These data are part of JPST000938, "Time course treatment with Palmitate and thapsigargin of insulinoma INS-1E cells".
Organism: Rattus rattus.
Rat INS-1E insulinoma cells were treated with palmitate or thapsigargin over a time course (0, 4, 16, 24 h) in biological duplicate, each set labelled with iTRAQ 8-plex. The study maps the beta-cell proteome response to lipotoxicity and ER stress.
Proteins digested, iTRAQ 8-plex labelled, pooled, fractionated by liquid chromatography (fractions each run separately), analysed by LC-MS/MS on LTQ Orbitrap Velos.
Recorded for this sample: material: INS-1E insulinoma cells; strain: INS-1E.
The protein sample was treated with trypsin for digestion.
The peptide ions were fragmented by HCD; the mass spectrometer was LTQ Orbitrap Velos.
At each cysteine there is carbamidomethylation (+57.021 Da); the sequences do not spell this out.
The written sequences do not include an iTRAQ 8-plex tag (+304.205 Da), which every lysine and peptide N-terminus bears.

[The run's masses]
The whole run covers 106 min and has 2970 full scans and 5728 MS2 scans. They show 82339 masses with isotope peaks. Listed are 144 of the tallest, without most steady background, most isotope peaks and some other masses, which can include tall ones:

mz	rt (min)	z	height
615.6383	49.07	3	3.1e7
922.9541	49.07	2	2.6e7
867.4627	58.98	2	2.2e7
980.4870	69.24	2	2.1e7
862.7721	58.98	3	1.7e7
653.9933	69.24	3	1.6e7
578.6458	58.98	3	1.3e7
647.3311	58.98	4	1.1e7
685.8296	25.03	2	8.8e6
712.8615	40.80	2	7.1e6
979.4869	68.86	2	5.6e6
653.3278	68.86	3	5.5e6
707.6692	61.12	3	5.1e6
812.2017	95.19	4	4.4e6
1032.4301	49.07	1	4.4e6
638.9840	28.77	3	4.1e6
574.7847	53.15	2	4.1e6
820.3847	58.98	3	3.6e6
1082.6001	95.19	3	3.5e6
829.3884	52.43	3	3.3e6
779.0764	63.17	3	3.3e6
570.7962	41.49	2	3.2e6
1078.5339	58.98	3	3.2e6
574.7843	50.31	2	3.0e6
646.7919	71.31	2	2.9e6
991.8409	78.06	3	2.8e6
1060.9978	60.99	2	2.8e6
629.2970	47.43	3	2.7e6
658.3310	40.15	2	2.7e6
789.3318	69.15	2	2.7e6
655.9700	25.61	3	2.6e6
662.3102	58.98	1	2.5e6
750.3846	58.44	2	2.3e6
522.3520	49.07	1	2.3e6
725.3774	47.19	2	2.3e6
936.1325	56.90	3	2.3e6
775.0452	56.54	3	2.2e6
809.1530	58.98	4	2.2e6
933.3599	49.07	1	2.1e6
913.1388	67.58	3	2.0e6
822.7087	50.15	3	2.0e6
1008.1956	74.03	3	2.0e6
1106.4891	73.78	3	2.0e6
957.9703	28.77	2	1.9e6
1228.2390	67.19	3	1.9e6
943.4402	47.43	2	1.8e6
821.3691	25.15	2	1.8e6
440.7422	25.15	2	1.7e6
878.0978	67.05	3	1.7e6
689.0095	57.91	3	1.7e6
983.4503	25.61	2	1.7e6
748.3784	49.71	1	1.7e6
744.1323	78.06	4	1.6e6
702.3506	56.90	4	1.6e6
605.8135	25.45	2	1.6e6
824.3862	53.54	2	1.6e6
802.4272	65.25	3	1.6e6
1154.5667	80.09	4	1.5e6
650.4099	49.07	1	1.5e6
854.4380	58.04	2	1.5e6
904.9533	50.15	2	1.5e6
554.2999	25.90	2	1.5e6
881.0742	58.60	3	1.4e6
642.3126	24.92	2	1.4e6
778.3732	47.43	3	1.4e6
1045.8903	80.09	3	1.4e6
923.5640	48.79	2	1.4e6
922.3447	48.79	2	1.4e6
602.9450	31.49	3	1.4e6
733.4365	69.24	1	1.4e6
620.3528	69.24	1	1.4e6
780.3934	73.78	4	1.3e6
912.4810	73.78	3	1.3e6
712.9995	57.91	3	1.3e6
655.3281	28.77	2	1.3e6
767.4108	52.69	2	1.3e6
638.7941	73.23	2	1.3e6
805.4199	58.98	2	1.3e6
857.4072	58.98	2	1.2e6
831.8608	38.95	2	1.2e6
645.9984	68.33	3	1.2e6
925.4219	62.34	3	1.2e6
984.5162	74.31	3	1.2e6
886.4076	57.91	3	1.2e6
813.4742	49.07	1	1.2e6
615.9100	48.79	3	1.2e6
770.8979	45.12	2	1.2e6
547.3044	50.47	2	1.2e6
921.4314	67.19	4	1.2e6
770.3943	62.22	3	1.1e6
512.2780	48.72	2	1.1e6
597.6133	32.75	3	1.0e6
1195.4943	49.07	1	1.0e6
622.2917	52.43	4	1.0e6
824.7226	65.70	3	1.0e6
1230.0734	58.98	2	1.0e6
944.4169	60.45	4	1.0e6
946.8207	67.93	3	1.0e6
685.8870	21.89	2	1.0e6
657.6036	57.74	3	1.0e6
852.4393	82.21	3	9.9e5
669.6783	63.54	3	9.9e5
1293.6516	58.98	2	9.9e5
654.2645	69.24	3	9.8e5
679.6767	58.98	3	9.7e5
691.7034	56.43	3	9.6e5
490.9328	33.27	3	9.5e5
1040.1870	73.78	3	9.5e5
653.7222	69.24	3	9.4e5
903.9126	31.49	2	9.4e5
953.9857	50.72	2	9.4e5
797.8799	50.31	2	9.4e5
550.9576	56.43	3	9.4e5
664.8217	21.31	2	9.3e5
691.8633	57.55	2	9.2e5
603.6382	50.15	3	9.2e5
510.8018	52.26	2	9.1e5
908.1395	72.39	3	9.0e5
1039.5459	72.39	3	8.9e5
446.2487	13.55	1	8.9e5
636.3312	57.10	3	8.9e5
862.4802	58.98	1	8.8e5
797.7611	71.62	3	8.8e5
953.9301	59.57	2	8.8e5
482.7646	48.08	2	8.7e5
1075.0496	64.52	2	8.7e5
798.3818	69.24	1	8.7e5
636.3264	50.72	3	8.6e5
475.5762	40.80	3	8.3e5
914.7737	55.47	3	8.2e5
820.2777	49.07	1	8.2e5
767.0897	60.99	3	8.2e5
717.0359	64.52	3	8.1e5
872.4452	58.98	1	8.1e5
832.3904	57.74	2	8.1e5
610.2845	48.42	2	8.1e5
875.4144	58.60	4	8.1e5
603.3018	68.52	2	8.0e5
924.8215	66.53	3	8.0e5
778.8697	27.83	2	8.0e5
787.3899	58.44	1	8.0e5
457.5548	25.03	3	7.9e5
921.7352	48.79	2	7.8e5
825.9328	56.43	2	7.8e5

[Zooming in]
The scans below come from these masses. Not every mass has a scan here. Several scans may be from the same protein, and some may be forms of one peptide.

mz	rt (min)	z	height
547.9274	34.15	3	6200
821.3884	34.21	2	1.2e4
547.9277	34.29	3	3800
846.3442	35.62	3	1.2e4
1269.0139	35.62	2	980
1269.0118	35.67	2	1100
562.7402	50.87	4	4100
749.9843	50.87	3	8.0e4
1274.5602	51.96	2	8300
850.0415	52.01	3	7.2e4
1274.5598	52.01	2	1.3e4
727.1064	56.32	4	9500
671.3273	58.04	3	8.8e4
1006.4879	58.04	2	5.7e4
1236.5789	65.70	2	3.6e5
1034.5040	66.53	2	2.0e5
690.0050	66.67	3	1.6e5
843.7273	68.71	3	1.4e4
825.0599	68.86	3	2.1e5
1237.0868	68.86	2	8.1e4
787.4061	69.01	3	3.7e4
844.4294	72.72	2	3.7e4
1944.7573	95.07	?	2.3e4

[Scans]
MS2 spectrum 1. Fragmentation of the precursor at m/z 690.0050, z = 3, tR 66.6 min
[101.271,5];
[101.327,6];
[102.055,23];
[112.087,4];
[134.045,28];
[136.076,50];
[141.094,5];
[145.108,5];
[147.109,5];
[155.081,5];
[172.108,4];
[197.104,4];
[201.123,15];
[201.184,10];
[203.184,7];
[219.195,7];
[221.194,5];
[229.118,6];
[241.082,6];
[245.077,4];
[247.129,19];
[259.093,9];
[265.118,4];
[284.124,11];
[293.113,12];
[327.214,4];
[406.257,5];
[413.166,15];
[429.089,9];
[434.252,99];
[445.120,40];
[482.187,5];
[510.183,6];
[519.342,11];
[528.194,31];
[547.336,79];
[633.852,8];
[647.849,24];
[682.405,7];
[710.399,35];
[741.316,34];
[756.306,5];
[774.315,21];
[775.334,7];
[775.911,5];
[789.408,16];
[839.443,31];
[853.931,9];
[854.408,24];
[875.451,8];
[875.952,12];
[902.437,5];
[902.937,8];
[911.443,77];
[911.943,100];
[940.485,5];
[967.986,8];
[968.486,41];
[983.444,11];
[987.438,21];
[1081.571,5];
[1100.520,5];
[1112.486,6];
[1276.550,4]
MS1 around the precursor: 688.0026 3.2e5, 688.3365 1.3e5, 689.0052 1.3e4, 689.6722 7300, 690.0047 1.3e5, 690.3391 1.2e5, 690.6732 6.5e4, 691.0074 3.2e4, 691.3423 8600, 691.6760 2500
Matches:
* EIYEELGRPGEEDLD	almost certain, 99%
Protein: Zinc finger MYM-type containing 3 (Zmym3, A0A8I6A895, Rattus norvegicus)
Fragment matches: b13++ M+1 at 911.943; b1+ at 434.252; b2+ at 547.336; b13++ at 911.443; Imm-Y at 136.076; b5+ at 968.486; b3+ at 710.399; int. PGEED at 528.194; b4+ at 839.443; y1+ at 134.045; b8++ at 647.849; Imm-E at 102.055; y9+ at 987.438; y7+ at 774.315; y2+ at 247.129; b11++ at 789.408; int. PGEE at 413.166; int. YE at 293.113; a2+ at 519.342; int. PGE at 284.124; b12++ at 853.931; int. EE at 259.093; b13-NH3++ at 902.937; b14++ at 967.986; a3+ at 682.405; y2-H2O+ at 229.118; int. EE-H2O at 241.082; int. PG at 155.081; a1+ at 406.257; y7-H2O+ at 756.306; b6+ at 1081.571; b13-H2O++ at 902.437; a5+ at 940.485; y10+ at 1100.520; Imm-R-NH3 at 112.087; int. YE-CO at 265.118; int. ED at 245.077; int. LGR at 327.214

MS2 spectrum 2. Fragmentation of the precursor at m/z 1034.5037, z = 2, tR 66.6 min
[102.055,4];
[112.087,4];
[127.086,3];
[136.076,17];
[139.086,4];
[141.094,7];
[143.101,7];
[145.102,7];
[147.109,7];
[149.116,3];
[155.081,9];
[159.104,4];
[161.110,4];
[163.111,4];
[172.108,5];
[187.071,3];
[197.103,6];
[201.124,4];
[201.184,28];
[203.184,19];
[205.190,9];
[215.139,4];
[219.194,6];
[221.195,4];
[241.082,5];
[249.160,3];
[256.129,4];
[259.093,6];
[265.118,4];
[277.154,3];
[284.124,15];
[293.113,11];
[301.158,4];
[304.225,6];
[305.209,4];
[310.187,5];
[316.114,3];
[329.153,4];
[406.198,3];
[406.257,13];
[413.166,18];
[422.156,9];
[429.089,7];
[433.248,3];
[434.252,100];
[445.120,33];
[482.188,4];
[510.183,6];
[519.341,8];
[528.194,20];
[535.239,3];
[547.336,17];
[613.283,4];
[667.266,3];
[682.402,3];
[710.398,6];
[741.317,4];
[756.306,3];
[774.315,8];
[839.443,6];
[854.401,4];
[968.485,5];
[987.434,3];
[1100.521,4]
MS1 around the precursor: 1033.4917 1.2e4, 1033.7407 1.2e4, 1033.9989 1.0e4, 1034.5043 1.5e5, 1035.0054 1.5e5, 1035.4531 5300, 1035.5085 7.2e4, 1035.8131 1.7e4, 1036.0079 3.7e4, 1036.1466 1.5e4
Same neutral mass as scan 1, in a different charge state and at about the same time. Shared peaks include that scan's b1+, b2+, b3+, b4+, b5+, y7+, y9+ and y10+.
Matches:
* EIYEELGRPGEEDLD	almost certain, 99%
Protein: Zinc finger MYM-type containing 3 (Zmym3, A0A8I6A895, Rattus norvegicus)
Fragment matches: b1+ at 434.252; int. PGEED at 528.194; int. PGEE at 413.166; b2+ at 547.336; Imm-Y at 136.076; int. PGE at 284.124; a1+ at 406.257; int. YEE at 422.156; a2+ at 519.341; y7+ at 774.315; b3+ at 710.398; b4+ at 839.443; b5+ at 968.485; Imm-E at 102.055; y10+ at 1100.521; Imm-R-NH3 at 112.087; tag ion at 305.209; a3+ at 682.402; y7-H2O+ at 756.306; int. IYEE at 535.239; y9+ at 987.434; int. IYE at 406.198; int. GEE at 316.114

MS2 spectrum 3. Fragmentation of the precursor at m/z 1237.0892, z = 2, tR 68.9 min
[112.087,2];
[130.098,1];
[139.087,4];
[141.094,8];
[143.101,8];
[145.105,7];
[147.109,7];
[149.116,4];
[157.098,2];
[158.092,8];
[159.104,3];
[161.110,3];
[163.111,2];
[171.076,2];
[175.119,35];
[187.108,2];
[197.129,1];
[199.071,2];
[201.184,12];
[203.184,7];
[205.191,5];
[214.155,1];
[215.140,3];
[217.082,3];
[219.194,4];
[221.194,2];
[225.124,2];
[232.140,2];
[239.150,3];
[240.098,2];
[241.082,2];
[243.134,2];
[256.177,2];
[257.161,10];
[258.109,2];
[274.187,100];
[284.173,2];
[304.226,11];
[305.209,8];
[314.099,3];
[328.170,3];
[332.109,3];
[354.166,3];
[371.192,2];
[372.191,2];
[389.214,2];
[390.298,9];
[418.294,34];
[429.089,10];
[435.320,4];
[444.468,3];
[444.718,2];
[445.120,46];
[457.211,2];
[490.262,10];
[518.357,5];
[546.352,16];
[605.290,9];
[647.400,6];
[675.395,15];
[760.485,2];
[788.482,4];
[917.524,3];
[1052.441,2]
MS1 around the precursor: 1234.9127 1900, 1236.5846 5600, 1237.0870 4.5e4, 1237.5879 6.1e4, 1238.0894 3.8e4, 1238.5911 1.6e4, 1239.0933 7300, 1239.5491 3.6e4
Matches:
* LQELESCSGLGSTSDDTDVR	almost certain, 99%
Protein: GTPase activating protein and VPS9 domains 1 (Gapvd1, A0A8I5Y674, Rattus norvegicus)
Fragment matches: y2+ at 274.187; y1+ at 175.119; b1+ at 418.294; b2+ at 546.352; b3+ at 675.395; y2-NH3+ at 257.161; y4+ at 490.262; y5+ at 605.290; a1+ at 390.298; y1-NH3+ at 158.092; tag ion at 305.209; a3+ at 647.400; a2+ at 518.357; b4+ at 788.482; int. DDT at 332.109; int. ES at 217.082; int. EL-CO at 215.140; int. DDT-H2O at 314.099; b5+ at 917.524; int. EL-H2O at 225.124; int. QE at 258.109; int. EL at 243.134; int. ES-H2O at 199.071; Imm-R-NH3 at 112.087; y3-NH3+ at 372.191; a4+ at 760.485; y3+ at 389.214; y2-H2O+ at 256.177; int. QE-H2O at 240.098; y10+ at 1052.441; int. QEL at 371.192

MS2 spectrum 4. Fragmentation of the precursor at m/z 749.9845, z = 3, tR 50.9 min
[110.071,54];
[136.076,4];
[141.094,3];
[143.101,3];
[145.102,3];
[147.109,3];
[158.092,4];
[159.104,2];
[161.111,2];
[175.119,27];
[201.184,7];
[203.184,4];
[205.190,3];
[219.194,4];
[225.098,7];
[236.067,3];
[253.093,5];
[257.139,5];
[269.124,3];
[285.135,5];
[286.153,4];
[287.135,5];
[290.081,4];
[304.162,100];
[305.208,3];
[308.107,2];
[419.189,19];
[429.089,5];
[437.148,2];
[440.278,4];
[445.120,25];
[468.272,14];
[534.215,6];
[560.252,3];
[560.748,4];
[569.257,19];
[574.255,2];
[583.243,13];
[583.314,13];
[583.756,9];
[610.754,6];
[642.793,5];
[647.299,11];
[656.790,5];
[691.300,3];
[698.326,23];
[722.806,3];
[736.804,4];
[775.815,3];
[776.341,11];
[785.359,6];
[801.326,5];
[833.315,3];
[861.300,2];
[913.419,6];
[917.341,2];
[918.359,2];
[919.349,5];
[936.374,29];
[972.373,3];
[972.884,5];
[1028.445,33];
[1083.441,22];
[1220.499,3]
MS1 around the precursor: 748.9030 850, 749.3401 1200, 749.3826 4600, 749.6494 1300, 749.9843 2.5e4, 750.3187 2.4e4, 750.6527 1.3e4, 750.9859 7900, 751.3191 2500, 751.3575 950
Matches:
* YDDSQDHFCELDDER	almost certain, 99%
Protein: Endoplasmic reticulum oxidoreductase 1 beta (Ero1b, A0A8I6A3H1, Rattus norvegicus)
Fragment matches: y2+ at 304.162; Imm-H at 110.071; b6+ at 1028.445; y7+ at 936.374; y1+ at 175.119; b3+ at 698.326; y8+ at 1083.441; y3+ at 419.189; b1+ at 468.272; y5+ at 647.299; y6+ at 776.341; int. DH-CO at 225.098; y9++ at 610.754; b5+ at 913.419; b4+ at 785.359; y4+ at 534.215; int. HF at 285.135; y7-NH3+ at 919.349; b8++ at 656.790; y2-NH3+ at 287.135; int. DH at 253.093; b10++ at 801.326; b13++ at 972.884; int. HF-CO at 257.139; b9++ at 736.804; a1+ at 440.278; int. CE at 290.081; y1-NH3+ at 158.092; y2-H2O+ at 286.153; Imm-Y at 136.076; y13++ at 833.315; y9+ at 1220.499; y12++ at 775.815; tag ion at 305.208; int. FC at 308.107; int. FCE at 437.148; b7-H2O++ at 574.255; y7-H2O+ at 918.359

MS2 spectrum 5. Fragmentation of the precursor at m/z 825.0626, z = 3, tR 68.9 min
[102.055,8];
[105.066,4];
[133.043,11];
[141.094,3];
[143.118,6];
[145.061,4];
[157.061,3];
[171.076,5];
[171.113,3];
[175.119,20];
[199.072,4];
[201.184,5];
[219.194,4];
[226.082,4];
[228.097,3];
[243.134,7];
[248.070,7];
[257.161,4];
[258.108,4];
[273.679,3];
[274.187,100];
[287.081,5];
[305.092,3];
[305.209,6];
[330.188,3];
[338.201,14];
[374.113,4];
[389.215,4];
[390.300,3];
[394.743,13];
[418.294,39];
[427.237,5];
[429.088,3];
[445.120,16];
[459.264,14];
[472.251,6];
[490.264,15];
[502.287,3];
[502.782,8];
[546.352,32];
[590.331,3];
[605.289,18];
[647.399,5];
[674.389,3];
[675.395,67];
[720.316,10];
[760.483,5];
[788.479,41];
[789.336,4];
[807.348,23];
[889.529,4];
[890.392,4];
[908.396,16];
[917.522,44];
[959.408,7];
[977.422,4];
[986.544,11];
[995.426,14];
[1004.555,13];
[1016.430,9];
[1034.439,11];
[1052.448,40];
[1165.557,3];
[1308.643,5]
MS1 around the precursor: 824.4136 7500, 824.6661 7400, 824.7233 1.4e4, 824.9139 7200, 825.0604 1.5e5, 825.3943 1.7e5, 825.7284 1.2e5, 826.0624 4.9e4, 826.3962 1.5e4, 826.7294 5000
The same neutral mass as scan 3, at another charge and at about the same time. The peaks in common include that scan's b4+, b5+, y1+, y2+, y3+, y4+, y5+ and y10+.
Matches:
* LQELESCSGLGSTSDDTDVR	almost certain, 99%
Protein: GTPase activating protein and VPS9 domains 1 (Gapvd1, A0A8I5Y674, Rattus norvegicus)
Fragment matches: y2+ at 274.187; b3+ at 675.395; b5+ at 917.522; b4+ at 788.479; y10+ at 1052.448; b1+ at 418.294; b2+ at 546.352; y7+ at 807.348; y1+ at 175.119; y5+ at 605.289; y8+ at 908.396; y4+ at 490.264; y9+ at 995.426; b6+ at 1004.555; b6-H2O+ at 986.544; Imm-C(cam) at 133.043; y10-H2O+ at 1034.439; y6+ at 720.316; Imm-E at 102.055; int. EL at 243.134; int. SC at 248.070; y4-H2O+ at 472.251; int. GL-CO at 143.118; tag ion at 305.209; int. CSG-H2O at 287.081; a3+ at 647.399; a4+ at 760.483; b9+ at 1308.643; y2-NH3+ at 257.161; int. QE at 258.108; int. SG at 145.061; y8-H2O+ at 890.392; y3+ at 389.215; y7-H2O+ at 789.336; y9-H2O+ at 977.422; a5+ at 889.529; int. CSG at 305.092; int. GL at 171.113; a1+ at 390.300

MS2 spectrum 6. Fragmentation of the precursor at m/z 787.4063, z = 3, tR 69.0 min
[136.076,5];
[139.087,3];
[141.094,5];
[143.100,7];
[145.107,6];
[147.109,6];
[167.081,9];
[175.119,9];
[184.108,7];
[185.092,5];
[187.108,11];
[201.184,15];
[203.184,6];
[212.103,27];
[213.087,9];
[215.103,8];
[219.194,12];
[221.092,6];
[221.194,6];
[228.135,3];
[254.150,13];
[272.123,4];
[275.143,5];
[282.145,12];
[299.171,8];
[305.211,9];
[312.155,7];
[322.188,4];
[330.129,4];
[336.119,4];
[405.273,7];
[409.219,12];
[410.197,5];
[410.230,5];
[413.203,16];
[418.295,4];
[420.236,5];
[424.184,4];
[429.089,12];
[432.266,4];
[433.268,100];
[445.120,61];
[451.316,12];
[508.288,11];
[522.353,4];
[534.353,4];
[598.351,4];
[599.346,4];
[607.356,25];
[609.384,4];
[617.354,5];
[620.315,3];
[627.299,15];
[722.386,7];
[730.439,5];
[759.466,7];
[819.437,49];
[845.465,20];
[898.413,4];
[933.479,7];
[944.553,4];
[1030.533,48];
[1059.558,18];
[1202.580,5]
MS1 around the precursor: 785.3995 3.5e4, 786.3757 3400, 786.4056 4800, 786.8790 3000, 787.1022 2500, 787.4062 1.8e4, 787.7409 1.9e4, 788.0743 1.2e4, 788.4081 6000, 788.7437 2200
Matches:
* QPSLDVDVGDPNPDVVSFR	almost certain, 99%
Protein: Dual specificity calcium/calmodulin-dependent 3',5'-cyclic nucleotide phosphodiesterase 1B (Pde1b, Q01066, Rattus norvegicus)
Fragment matches: b1+ at 433.268; y7+ at 819.437; y9+ at 1030.533; int. PN at 212.103; y5+ at 607.356; b5+ at 845.465; b7+ at 1059.558; int. PSLD at 413.203; int. PSLDVD at 627.299; y3+ at 409.219; y4+ at 508.288; int. VS at 187.108; y1+ at 175.119; int. DP at 213.087; tag ion at 305.211; int. PS-H2O at 167.081; int. DV at 215.103; a1+ at 405.273; y8+ at 933.479; int. PN-CO at 184.108; int. PDV at 312.155; y6+ at 722.386; int. PS at 185.092; y3+ M+1 at 410.230; b4+ at 730.439; b3+ at 617.354; y11+ at 1202.580; y2+ at 322.188; int. DPNP at 424.184; int. DVD at 330.129; int. DVG at 272.123; b3-H2O+ at 599.346

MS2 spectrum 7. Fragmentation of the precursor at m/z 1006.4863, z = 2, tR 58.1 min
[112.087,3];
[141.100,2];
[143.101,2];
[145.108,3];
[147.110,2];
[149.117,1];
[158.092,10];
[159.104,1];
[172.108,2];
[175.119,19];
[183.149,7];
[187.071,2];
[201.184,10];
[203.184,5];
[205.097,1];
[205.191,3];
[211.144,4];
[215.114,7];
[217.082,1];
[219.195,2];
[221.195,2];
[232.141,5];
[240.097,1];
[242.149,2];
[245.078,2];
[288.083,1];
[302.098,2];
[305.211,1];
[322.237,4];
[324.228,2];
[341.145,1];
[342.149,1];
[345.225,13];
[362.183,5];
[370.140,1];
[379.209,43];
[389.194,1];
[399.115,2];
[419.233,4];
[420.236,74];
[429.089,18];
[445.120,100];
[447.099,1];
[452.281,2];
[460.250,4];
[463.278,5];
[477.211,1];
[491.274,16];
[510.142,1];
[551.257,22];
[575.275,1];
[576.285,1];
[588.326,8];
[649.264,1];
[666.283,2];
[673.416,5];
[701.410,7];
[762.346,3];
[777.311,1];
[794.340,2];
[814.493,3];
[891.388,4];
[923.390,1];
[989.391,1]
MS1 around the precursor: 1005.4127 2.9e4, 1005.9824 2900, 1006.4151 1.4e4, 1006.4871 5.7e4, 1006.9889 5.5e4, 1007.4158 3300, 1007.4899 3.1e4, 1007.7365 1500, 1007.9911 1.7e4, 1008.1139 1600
Matches:
* DAPILQM[+15.9949]EQN[+0.9840]GDFGR	almost certain, 99%
Protein: La ribonucleoprotein 4 (Larp4, A0A8I6ABX4, Rattus norvegicus)
Fragment matches: b1+ at 420.236; y3+ at 379.209; y5+ at 551.257; y1+ at 175.119; b2+ at 491.274; y1-NH3+ at 158.092; b3+ at 588.326; y2-NH3+ at 215.114; b4+ at 701.410; int. PI-CO at 183.149; a2+ at 463.278; a4+ at 673.416; y2+ at 232.141; y3-NH3+ at 362.183; int. PI at 211.144; Imm-R-NH3 at 112.087; b5+ at 814.493; y7+ at 794.340; int. PIL at 324.228; int. LQ at 242.149; int. PILQ at 452.281; y6+ at 666.283; y4-NH3+ at 477.211; int. N[+0.9840]GD at 288.083; tag ion at 305.211; y7-NH3+ at 777.311; y8+ at 923.390; int. FG at 205.097; y6-NH3+ at 649.264

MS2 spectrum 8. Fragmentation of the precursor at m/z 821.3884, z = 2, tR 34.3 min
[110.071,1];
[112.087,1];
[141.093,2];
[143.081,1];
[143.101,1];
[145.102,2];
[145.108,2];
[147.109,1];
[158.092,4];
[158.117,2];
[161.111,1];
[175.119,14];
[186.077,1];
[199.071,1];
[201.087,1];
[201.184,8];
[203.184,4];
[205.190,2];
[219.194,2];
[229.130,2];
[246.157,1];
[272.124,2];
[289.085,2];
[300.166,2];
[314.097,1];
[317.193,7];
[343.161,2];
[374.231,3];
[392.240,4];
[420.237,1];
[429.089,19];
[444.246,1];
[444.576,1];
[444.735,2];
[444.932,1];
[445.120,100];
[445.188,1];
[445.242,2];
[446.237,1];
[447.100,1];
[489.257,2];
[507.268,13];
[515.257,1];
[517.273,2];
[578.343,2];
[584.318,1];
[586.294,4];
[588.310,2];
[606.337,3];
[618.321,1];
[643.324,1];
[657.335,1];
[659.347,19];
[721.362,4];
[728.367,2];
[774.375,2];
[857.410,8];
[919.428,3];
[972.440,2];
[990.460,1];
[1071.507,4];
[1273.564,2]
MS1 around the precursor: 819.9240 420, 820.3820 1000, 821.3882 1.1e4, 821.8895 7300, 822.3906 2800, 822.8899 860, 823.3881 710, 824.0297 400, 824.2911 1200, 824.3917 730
Matches:
* SDVDM[+15.9949]DAAAEAAR	almost certain, 99%
Protein: Rho guanine nucleotide exchange factor 11 (Arhgef11, Q9ES67, Rattus norvegicus)
Fragment matches: y7+ at 659.347; y1+ at 175.119; b2+ at 507.268; y9-CH4SO+ at 857.410; y3+ at 317.193; y1-NH3+ at 158.092; b4+ at 721.362; b1+ at 392.240; y11-CH4SO+ at 1071.507; b6-CH4SO+ at 919.428; b3+ at 606.337; y2-NH3+ at 229.130; y6+ at 588.310; y10-CH4SO+ at 972.440; y8+ at 774.375; y3-NH3+ at 300.166; b2-H2O+ at 489.257; a3+ at 578.343; int. AAE at 272.124; int. AAAE at 343.161; y5+ at 517.273; Imm-R-NH3 at 112.087; b7-CH4SO+ at 990.460; y2+ at 246.157; y4+ at 446.237

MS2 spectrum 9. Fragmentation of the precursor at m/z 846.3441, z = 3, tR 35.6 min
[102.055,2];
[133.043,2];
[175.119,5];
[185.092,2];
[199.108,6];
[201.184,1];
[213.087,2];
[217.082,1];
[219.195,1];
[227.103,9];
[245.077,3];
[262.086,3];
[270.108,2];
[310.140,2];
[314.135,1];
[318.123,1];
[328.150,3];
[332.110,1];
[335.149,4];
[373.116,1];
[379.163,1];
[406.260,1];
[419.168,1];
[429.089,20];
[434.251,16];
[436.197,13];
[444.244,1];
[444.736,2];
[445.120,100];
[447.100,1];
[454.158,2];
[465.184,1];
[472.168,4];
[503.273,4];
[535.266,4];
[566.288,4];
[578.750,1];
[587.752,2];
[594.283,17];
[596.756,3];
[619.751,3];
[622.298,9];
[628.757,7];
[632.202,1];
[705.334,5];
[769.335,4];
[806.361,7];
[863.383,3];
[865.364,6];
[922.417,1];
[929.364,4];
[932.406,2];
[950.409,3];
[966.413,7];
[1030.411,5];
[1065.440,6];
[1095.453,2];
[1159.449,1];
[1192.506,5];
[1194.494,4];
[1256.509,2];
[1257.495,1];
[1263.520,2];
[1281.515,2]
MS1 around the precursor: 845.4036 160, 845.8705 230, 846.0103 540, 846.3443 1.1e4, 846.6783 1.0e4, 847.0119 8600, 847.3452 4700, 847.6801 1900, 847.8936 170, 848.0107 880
Matches:
* ECPDGSDESPETCM[+15.9949]SVTCR	almost certain, 99%
Protein: Low-density lipoprotein receptor (Ldlr, P35952, Rattus norvegicus)
Fragment matches: b2+ at 594.283; b1+ at 434.251; y3+ at 436.197; y5+ at 622.298; y10++ at 628.757; y8-CH4SO+ at 966.413; b4+ at 806.361; b7+ at 1065.440; y7-CH4SO+ at 865.364; y6-CH4SO+ at 705.334; y8+ at 1030.411; y10-CH4SO+ at 1192.506; y1+ at 175.119; y6+ at 769.335; a2+ at 566.288; int. PDGSD at 472.168; y2+ at 335.149; y7+ at 929.364; y4+ at 535.266; b8+ at 1194.494; int. PET at 328.150; b5+ at 863.383; y10-H2O++ at 619.751; b6+ at 950.409; y10-CH4SO++ at 596.756; b9+ at 1281.515; int. PET-H2O at 310.140; Imm-E at 102.055; int. PDG at 270.108; y9-CH4SO+ at 1095.453; y10+ at 1256.509; Imm-C(cam) at 133.043; b6-H2O+ at 932.406; b9-H2O+ at 1263.520; y2-NH3+ at 318.123; y3-NH3+ at 419.168; y7++ at 465.184; y9+ at 1159.449; int. CPD at 373.116; a6+ at 922.417; y10+ M+1 at 1257.495; a1+ at 406.260; int. ESP at 314.135; int. SDE at 332.110

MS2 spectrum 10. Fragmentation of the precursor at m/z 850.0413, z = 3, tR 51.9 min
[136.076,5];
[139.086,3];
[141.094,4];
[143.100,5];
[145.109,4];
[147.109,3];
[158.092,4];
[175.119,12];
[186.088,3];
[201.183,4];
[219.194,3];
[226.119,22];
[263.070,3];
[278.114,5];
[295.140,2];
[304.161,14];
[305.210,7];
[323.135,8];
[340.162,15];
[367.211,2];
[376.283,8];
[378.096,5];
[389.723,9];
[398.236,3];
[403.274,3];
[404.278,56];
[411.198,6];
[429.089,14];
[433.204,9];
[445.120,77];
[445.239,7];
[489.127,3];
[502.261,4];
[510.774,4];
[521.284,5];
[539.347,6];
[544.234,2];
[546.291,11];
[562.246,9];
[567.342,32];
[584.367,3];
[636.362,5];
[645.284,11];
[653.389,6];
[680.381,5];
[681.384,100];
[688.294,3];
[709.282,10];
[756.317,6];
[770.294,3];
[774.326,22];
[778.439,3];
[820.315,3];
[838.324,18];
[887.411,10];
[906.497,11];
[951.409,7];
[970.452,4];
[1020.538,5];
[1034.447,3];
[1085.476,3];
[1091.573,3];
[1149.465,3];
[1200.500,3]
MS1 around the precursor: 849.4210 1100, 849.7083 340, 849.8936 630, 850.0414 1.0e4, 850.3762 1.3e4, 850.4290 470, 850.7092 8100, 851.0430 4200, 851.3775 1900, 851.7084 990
Matches:
* VYNPQNAEDDM[+15.9949]IEM[+15.9949]EEER	almost certain, 99%
Protein: Nucleobindin-2 (Nucb2, Q9JI85, Rattus norvegicus)
Fragment matches: b3+ at 681.384; b1+ at 404.278; b2+ at 567.342; y6-CH4SO+ at 774.326; int. PQ at 226.119; y6+ at 838.324; int. NPQ at 340.162; y2+ at 304.161; y1+ at 175.119; b5+ at 906.497; y5-CH4SO+ at 645.284; y5+ at 709.282; y7-CH4SO+ at 887.411; y3+ at 433.204; y4+ at 562.246; a1+ at 376.283; tag ion at 305.210; y7+ at 951.409; a3+ at 653.389; a2+ at 539.347; int. PQNA at 411.198; Imm-Y at 136.076; int. YN at 278.114; b6+ at 1020.538; int. DDM[+15.9949] at 378.096; y1-NH3+ at 158.092; y6-H2O+ at 820.315; int. DM[+15.9949] at 263.070; b4+ at 778.439; int. NA at 186.088; y8-CH4SO+ at 1034.447; y9-CH4SO+ at 1149.465; b7+ at 1091.573; y4-H2O+ at 544.234

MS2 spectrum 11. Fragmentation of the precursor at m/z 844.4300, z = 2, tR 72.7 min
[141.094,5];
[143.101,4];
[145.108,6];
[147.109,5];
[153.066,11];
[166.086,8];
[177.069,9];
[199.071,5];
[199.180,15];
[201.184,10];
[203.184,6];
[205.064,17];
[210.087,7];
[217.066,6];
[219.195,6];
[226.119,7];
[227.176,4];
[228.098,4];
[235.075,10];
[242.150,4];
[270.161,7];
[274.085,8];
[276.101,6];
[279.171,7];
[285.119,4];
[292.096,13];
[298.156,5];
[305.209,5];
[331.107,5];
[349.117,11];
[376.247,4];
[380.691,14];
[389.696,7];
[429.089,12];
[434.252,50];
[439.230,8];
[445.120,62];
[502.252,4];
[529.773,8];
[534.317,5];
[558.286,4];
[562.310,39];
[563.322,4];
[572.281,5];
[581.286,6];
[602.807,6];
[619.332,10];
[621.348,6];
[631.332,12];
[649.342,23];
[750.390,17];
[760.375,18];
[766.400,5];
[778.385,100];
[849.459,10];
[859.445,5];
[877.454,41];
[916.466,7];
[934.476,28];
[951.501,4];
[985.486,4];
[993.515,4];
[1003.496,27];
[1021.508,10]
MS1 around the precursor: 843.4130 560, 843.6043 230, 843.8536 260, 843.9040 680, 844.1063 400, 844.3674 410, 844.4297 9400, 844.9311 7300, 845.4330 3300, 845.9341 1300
Matches:
* EQSEVGSM[+15.9949]GALLF	almost certain, 99%
Protein: Protein transport protein Sec61 subunit alpha isoform 1 (Sec61a1, P61621, Rattus norvegicus)
Fragment matches: b4+ at 778.385; b1+ at 434.252; b5+ at 877.454; b2+ at 562.310; b6+ at 934.476; b7-H2O+ at 1003.496; b3+ at 649.342; b4-H2O+ at 760.375; int. M[+15.9949]G at 205.064; a4+ at 750.390; int. LL-CO at 199.180; int. GSM[+15.9949] at 292.096; b3-H2O+ at 631.332; int. GSM[+15.9949]G at 349.117; b7+ at 1021.508; a5+ at 849.459; int. SM[+15.9949] at 235.075; int. M[+15.9949]G-CO at 177.069; y1+ at 166.086; int. GSM[+15.9949]-H2O at 274.085; y2+ at 279.171; b6-H2O+ at 916.466; int. M[+15.9949]GA at 276.101; a3+ at 621.348; int. SM[+15.9949]-H2O at 217.066; b5-H2O+ at 859.445; a2+ at 534.317; tag ion at 305.209; a7+ at 993.515; b2+ M+1 at 563.322; int. LL at 227.176; int. GAL at 242.150

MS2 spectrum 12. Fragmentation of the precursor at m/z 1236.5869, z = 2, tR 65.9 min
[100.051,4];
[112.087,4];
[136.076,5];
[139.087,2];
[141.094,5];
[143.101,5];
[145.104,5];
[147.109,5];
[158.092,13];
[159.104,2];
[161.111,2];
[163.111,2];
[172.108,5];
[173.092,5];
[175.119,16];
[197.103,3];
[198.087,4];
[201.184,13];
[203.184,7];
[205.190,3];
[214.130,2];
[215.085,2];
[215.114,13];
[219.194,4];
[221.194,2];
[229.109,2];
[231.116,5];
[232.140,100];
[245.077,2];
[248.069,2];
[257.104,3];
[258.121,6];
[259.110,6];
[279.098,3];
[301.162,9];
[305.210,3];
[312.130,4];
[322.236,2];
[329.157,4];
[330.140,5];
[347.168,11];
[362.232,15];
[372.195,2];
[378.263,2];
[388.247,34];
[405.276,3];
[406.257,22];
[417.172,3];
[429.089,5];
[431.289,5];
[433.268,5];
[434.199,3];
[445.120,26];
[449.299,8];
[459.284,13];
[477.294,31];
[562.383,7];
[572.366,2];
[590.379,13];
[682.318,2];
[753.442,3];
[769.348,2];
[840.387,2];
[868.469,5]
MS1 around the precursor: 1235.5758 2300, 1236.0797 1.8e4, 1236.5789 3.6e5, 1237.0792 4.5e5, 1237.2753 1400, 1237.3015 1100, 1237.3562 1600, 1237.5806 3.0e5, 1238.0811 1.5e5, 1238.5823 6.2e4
Matches: unknown

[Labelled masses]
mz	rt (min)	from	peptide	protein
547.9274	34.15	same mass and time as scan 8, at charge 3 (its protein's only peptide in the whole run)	SDVDM[+15.9949]DAAAEAAR	Arhgef11 (rests on one peptide)
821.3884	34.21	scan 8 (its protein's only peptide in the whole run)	SDVDM[+15.9949]DAAAEAAR	Arhgef11 (rests on one peptide)
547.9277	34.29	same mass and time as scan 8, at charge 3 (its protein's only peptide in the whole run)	SDVDM[+15.9949]DAAAEAAR	Arhgef11 (rests on one peptide)
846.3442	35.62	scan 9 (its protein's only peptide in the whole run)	ECPDGSDESPETCM[+15.9949]SVTCR	Ldlr (rests on one peptide)
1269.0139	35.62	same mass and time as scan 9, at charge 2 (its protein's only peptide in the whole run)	ECPDGSDESPETCM[+15.9949]SVTCR	Ldlr (rests on one peptide)
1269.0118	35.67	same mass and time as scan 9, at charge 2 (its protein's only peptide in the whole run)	ECPDGSDESPETCM[+15.9949]SVTCR	Ldlr (rests on one peptide)
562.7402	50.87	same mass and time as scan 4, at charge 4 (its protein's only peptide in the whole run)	YDDSQDHFCELDDER	Ero1b (rests on one peptide)
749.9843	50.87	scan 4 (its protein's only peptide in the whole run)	YDDSQDHFCELDDER	Ero1b (rests on one peptide)
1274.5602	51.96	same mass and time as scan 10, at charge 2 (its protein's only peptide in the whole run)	VYNPQNAEDDM[+15.9949]IEM[+15.9949]EEER	Nucb2 (rests on one peptide)
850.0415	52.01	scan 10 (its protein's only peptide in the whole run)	VYNPQNAEDDM[+15.9949]IEM[+15.9949]EEER	Nucb2 (rests on one peptide)
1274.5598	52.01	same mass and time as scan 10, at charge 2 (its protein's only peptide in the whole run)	VYNPQNAEDDM[+15.9949]IEM[+15.9949]EEER	Nucb2 (rests on one peptide)
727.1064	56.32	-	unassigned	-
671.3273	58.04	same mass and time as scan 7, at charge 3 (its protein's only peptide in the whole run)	DAPILQM[+15.9949]EQN[+0.9840]GDFGR	Larp4 (rests on one peptide)
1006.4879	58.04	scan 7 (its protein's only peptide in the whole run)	DAPILQM[+15.9949]EQN[+0.9840]GDFGR	Larp4 (rests on one peptide)
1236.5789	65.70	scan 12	unassigned	-
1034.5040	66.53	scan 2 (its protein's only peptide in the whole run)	EIYEELGRPGEEDLD	Zmym3 (rests on one peptide)
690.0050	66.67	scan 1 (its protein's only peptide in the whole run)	EIYEELGRPGEEDLD	Zmym3 (rests on one peptide)
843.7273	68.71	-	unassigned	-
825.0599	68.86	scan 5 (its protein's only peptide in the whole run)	LQELESCSGLGSTSDDTDVR	Gapvd1 (rests on one peptide)
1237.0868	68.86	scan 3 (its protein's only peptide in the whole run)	LQELESCSGLGSTSDDTDVR	Gapvd1 (rests on one peptide)
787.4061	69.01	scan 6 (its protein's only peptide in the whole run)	QPSLDVDVGDPNPDVVSFR	Pde1b (rests on one peptide)
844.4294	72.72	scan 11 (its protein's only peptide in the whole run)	EQSEVGSM[+15.9949]GALLF	Sec61a1 (rests on one peptide)
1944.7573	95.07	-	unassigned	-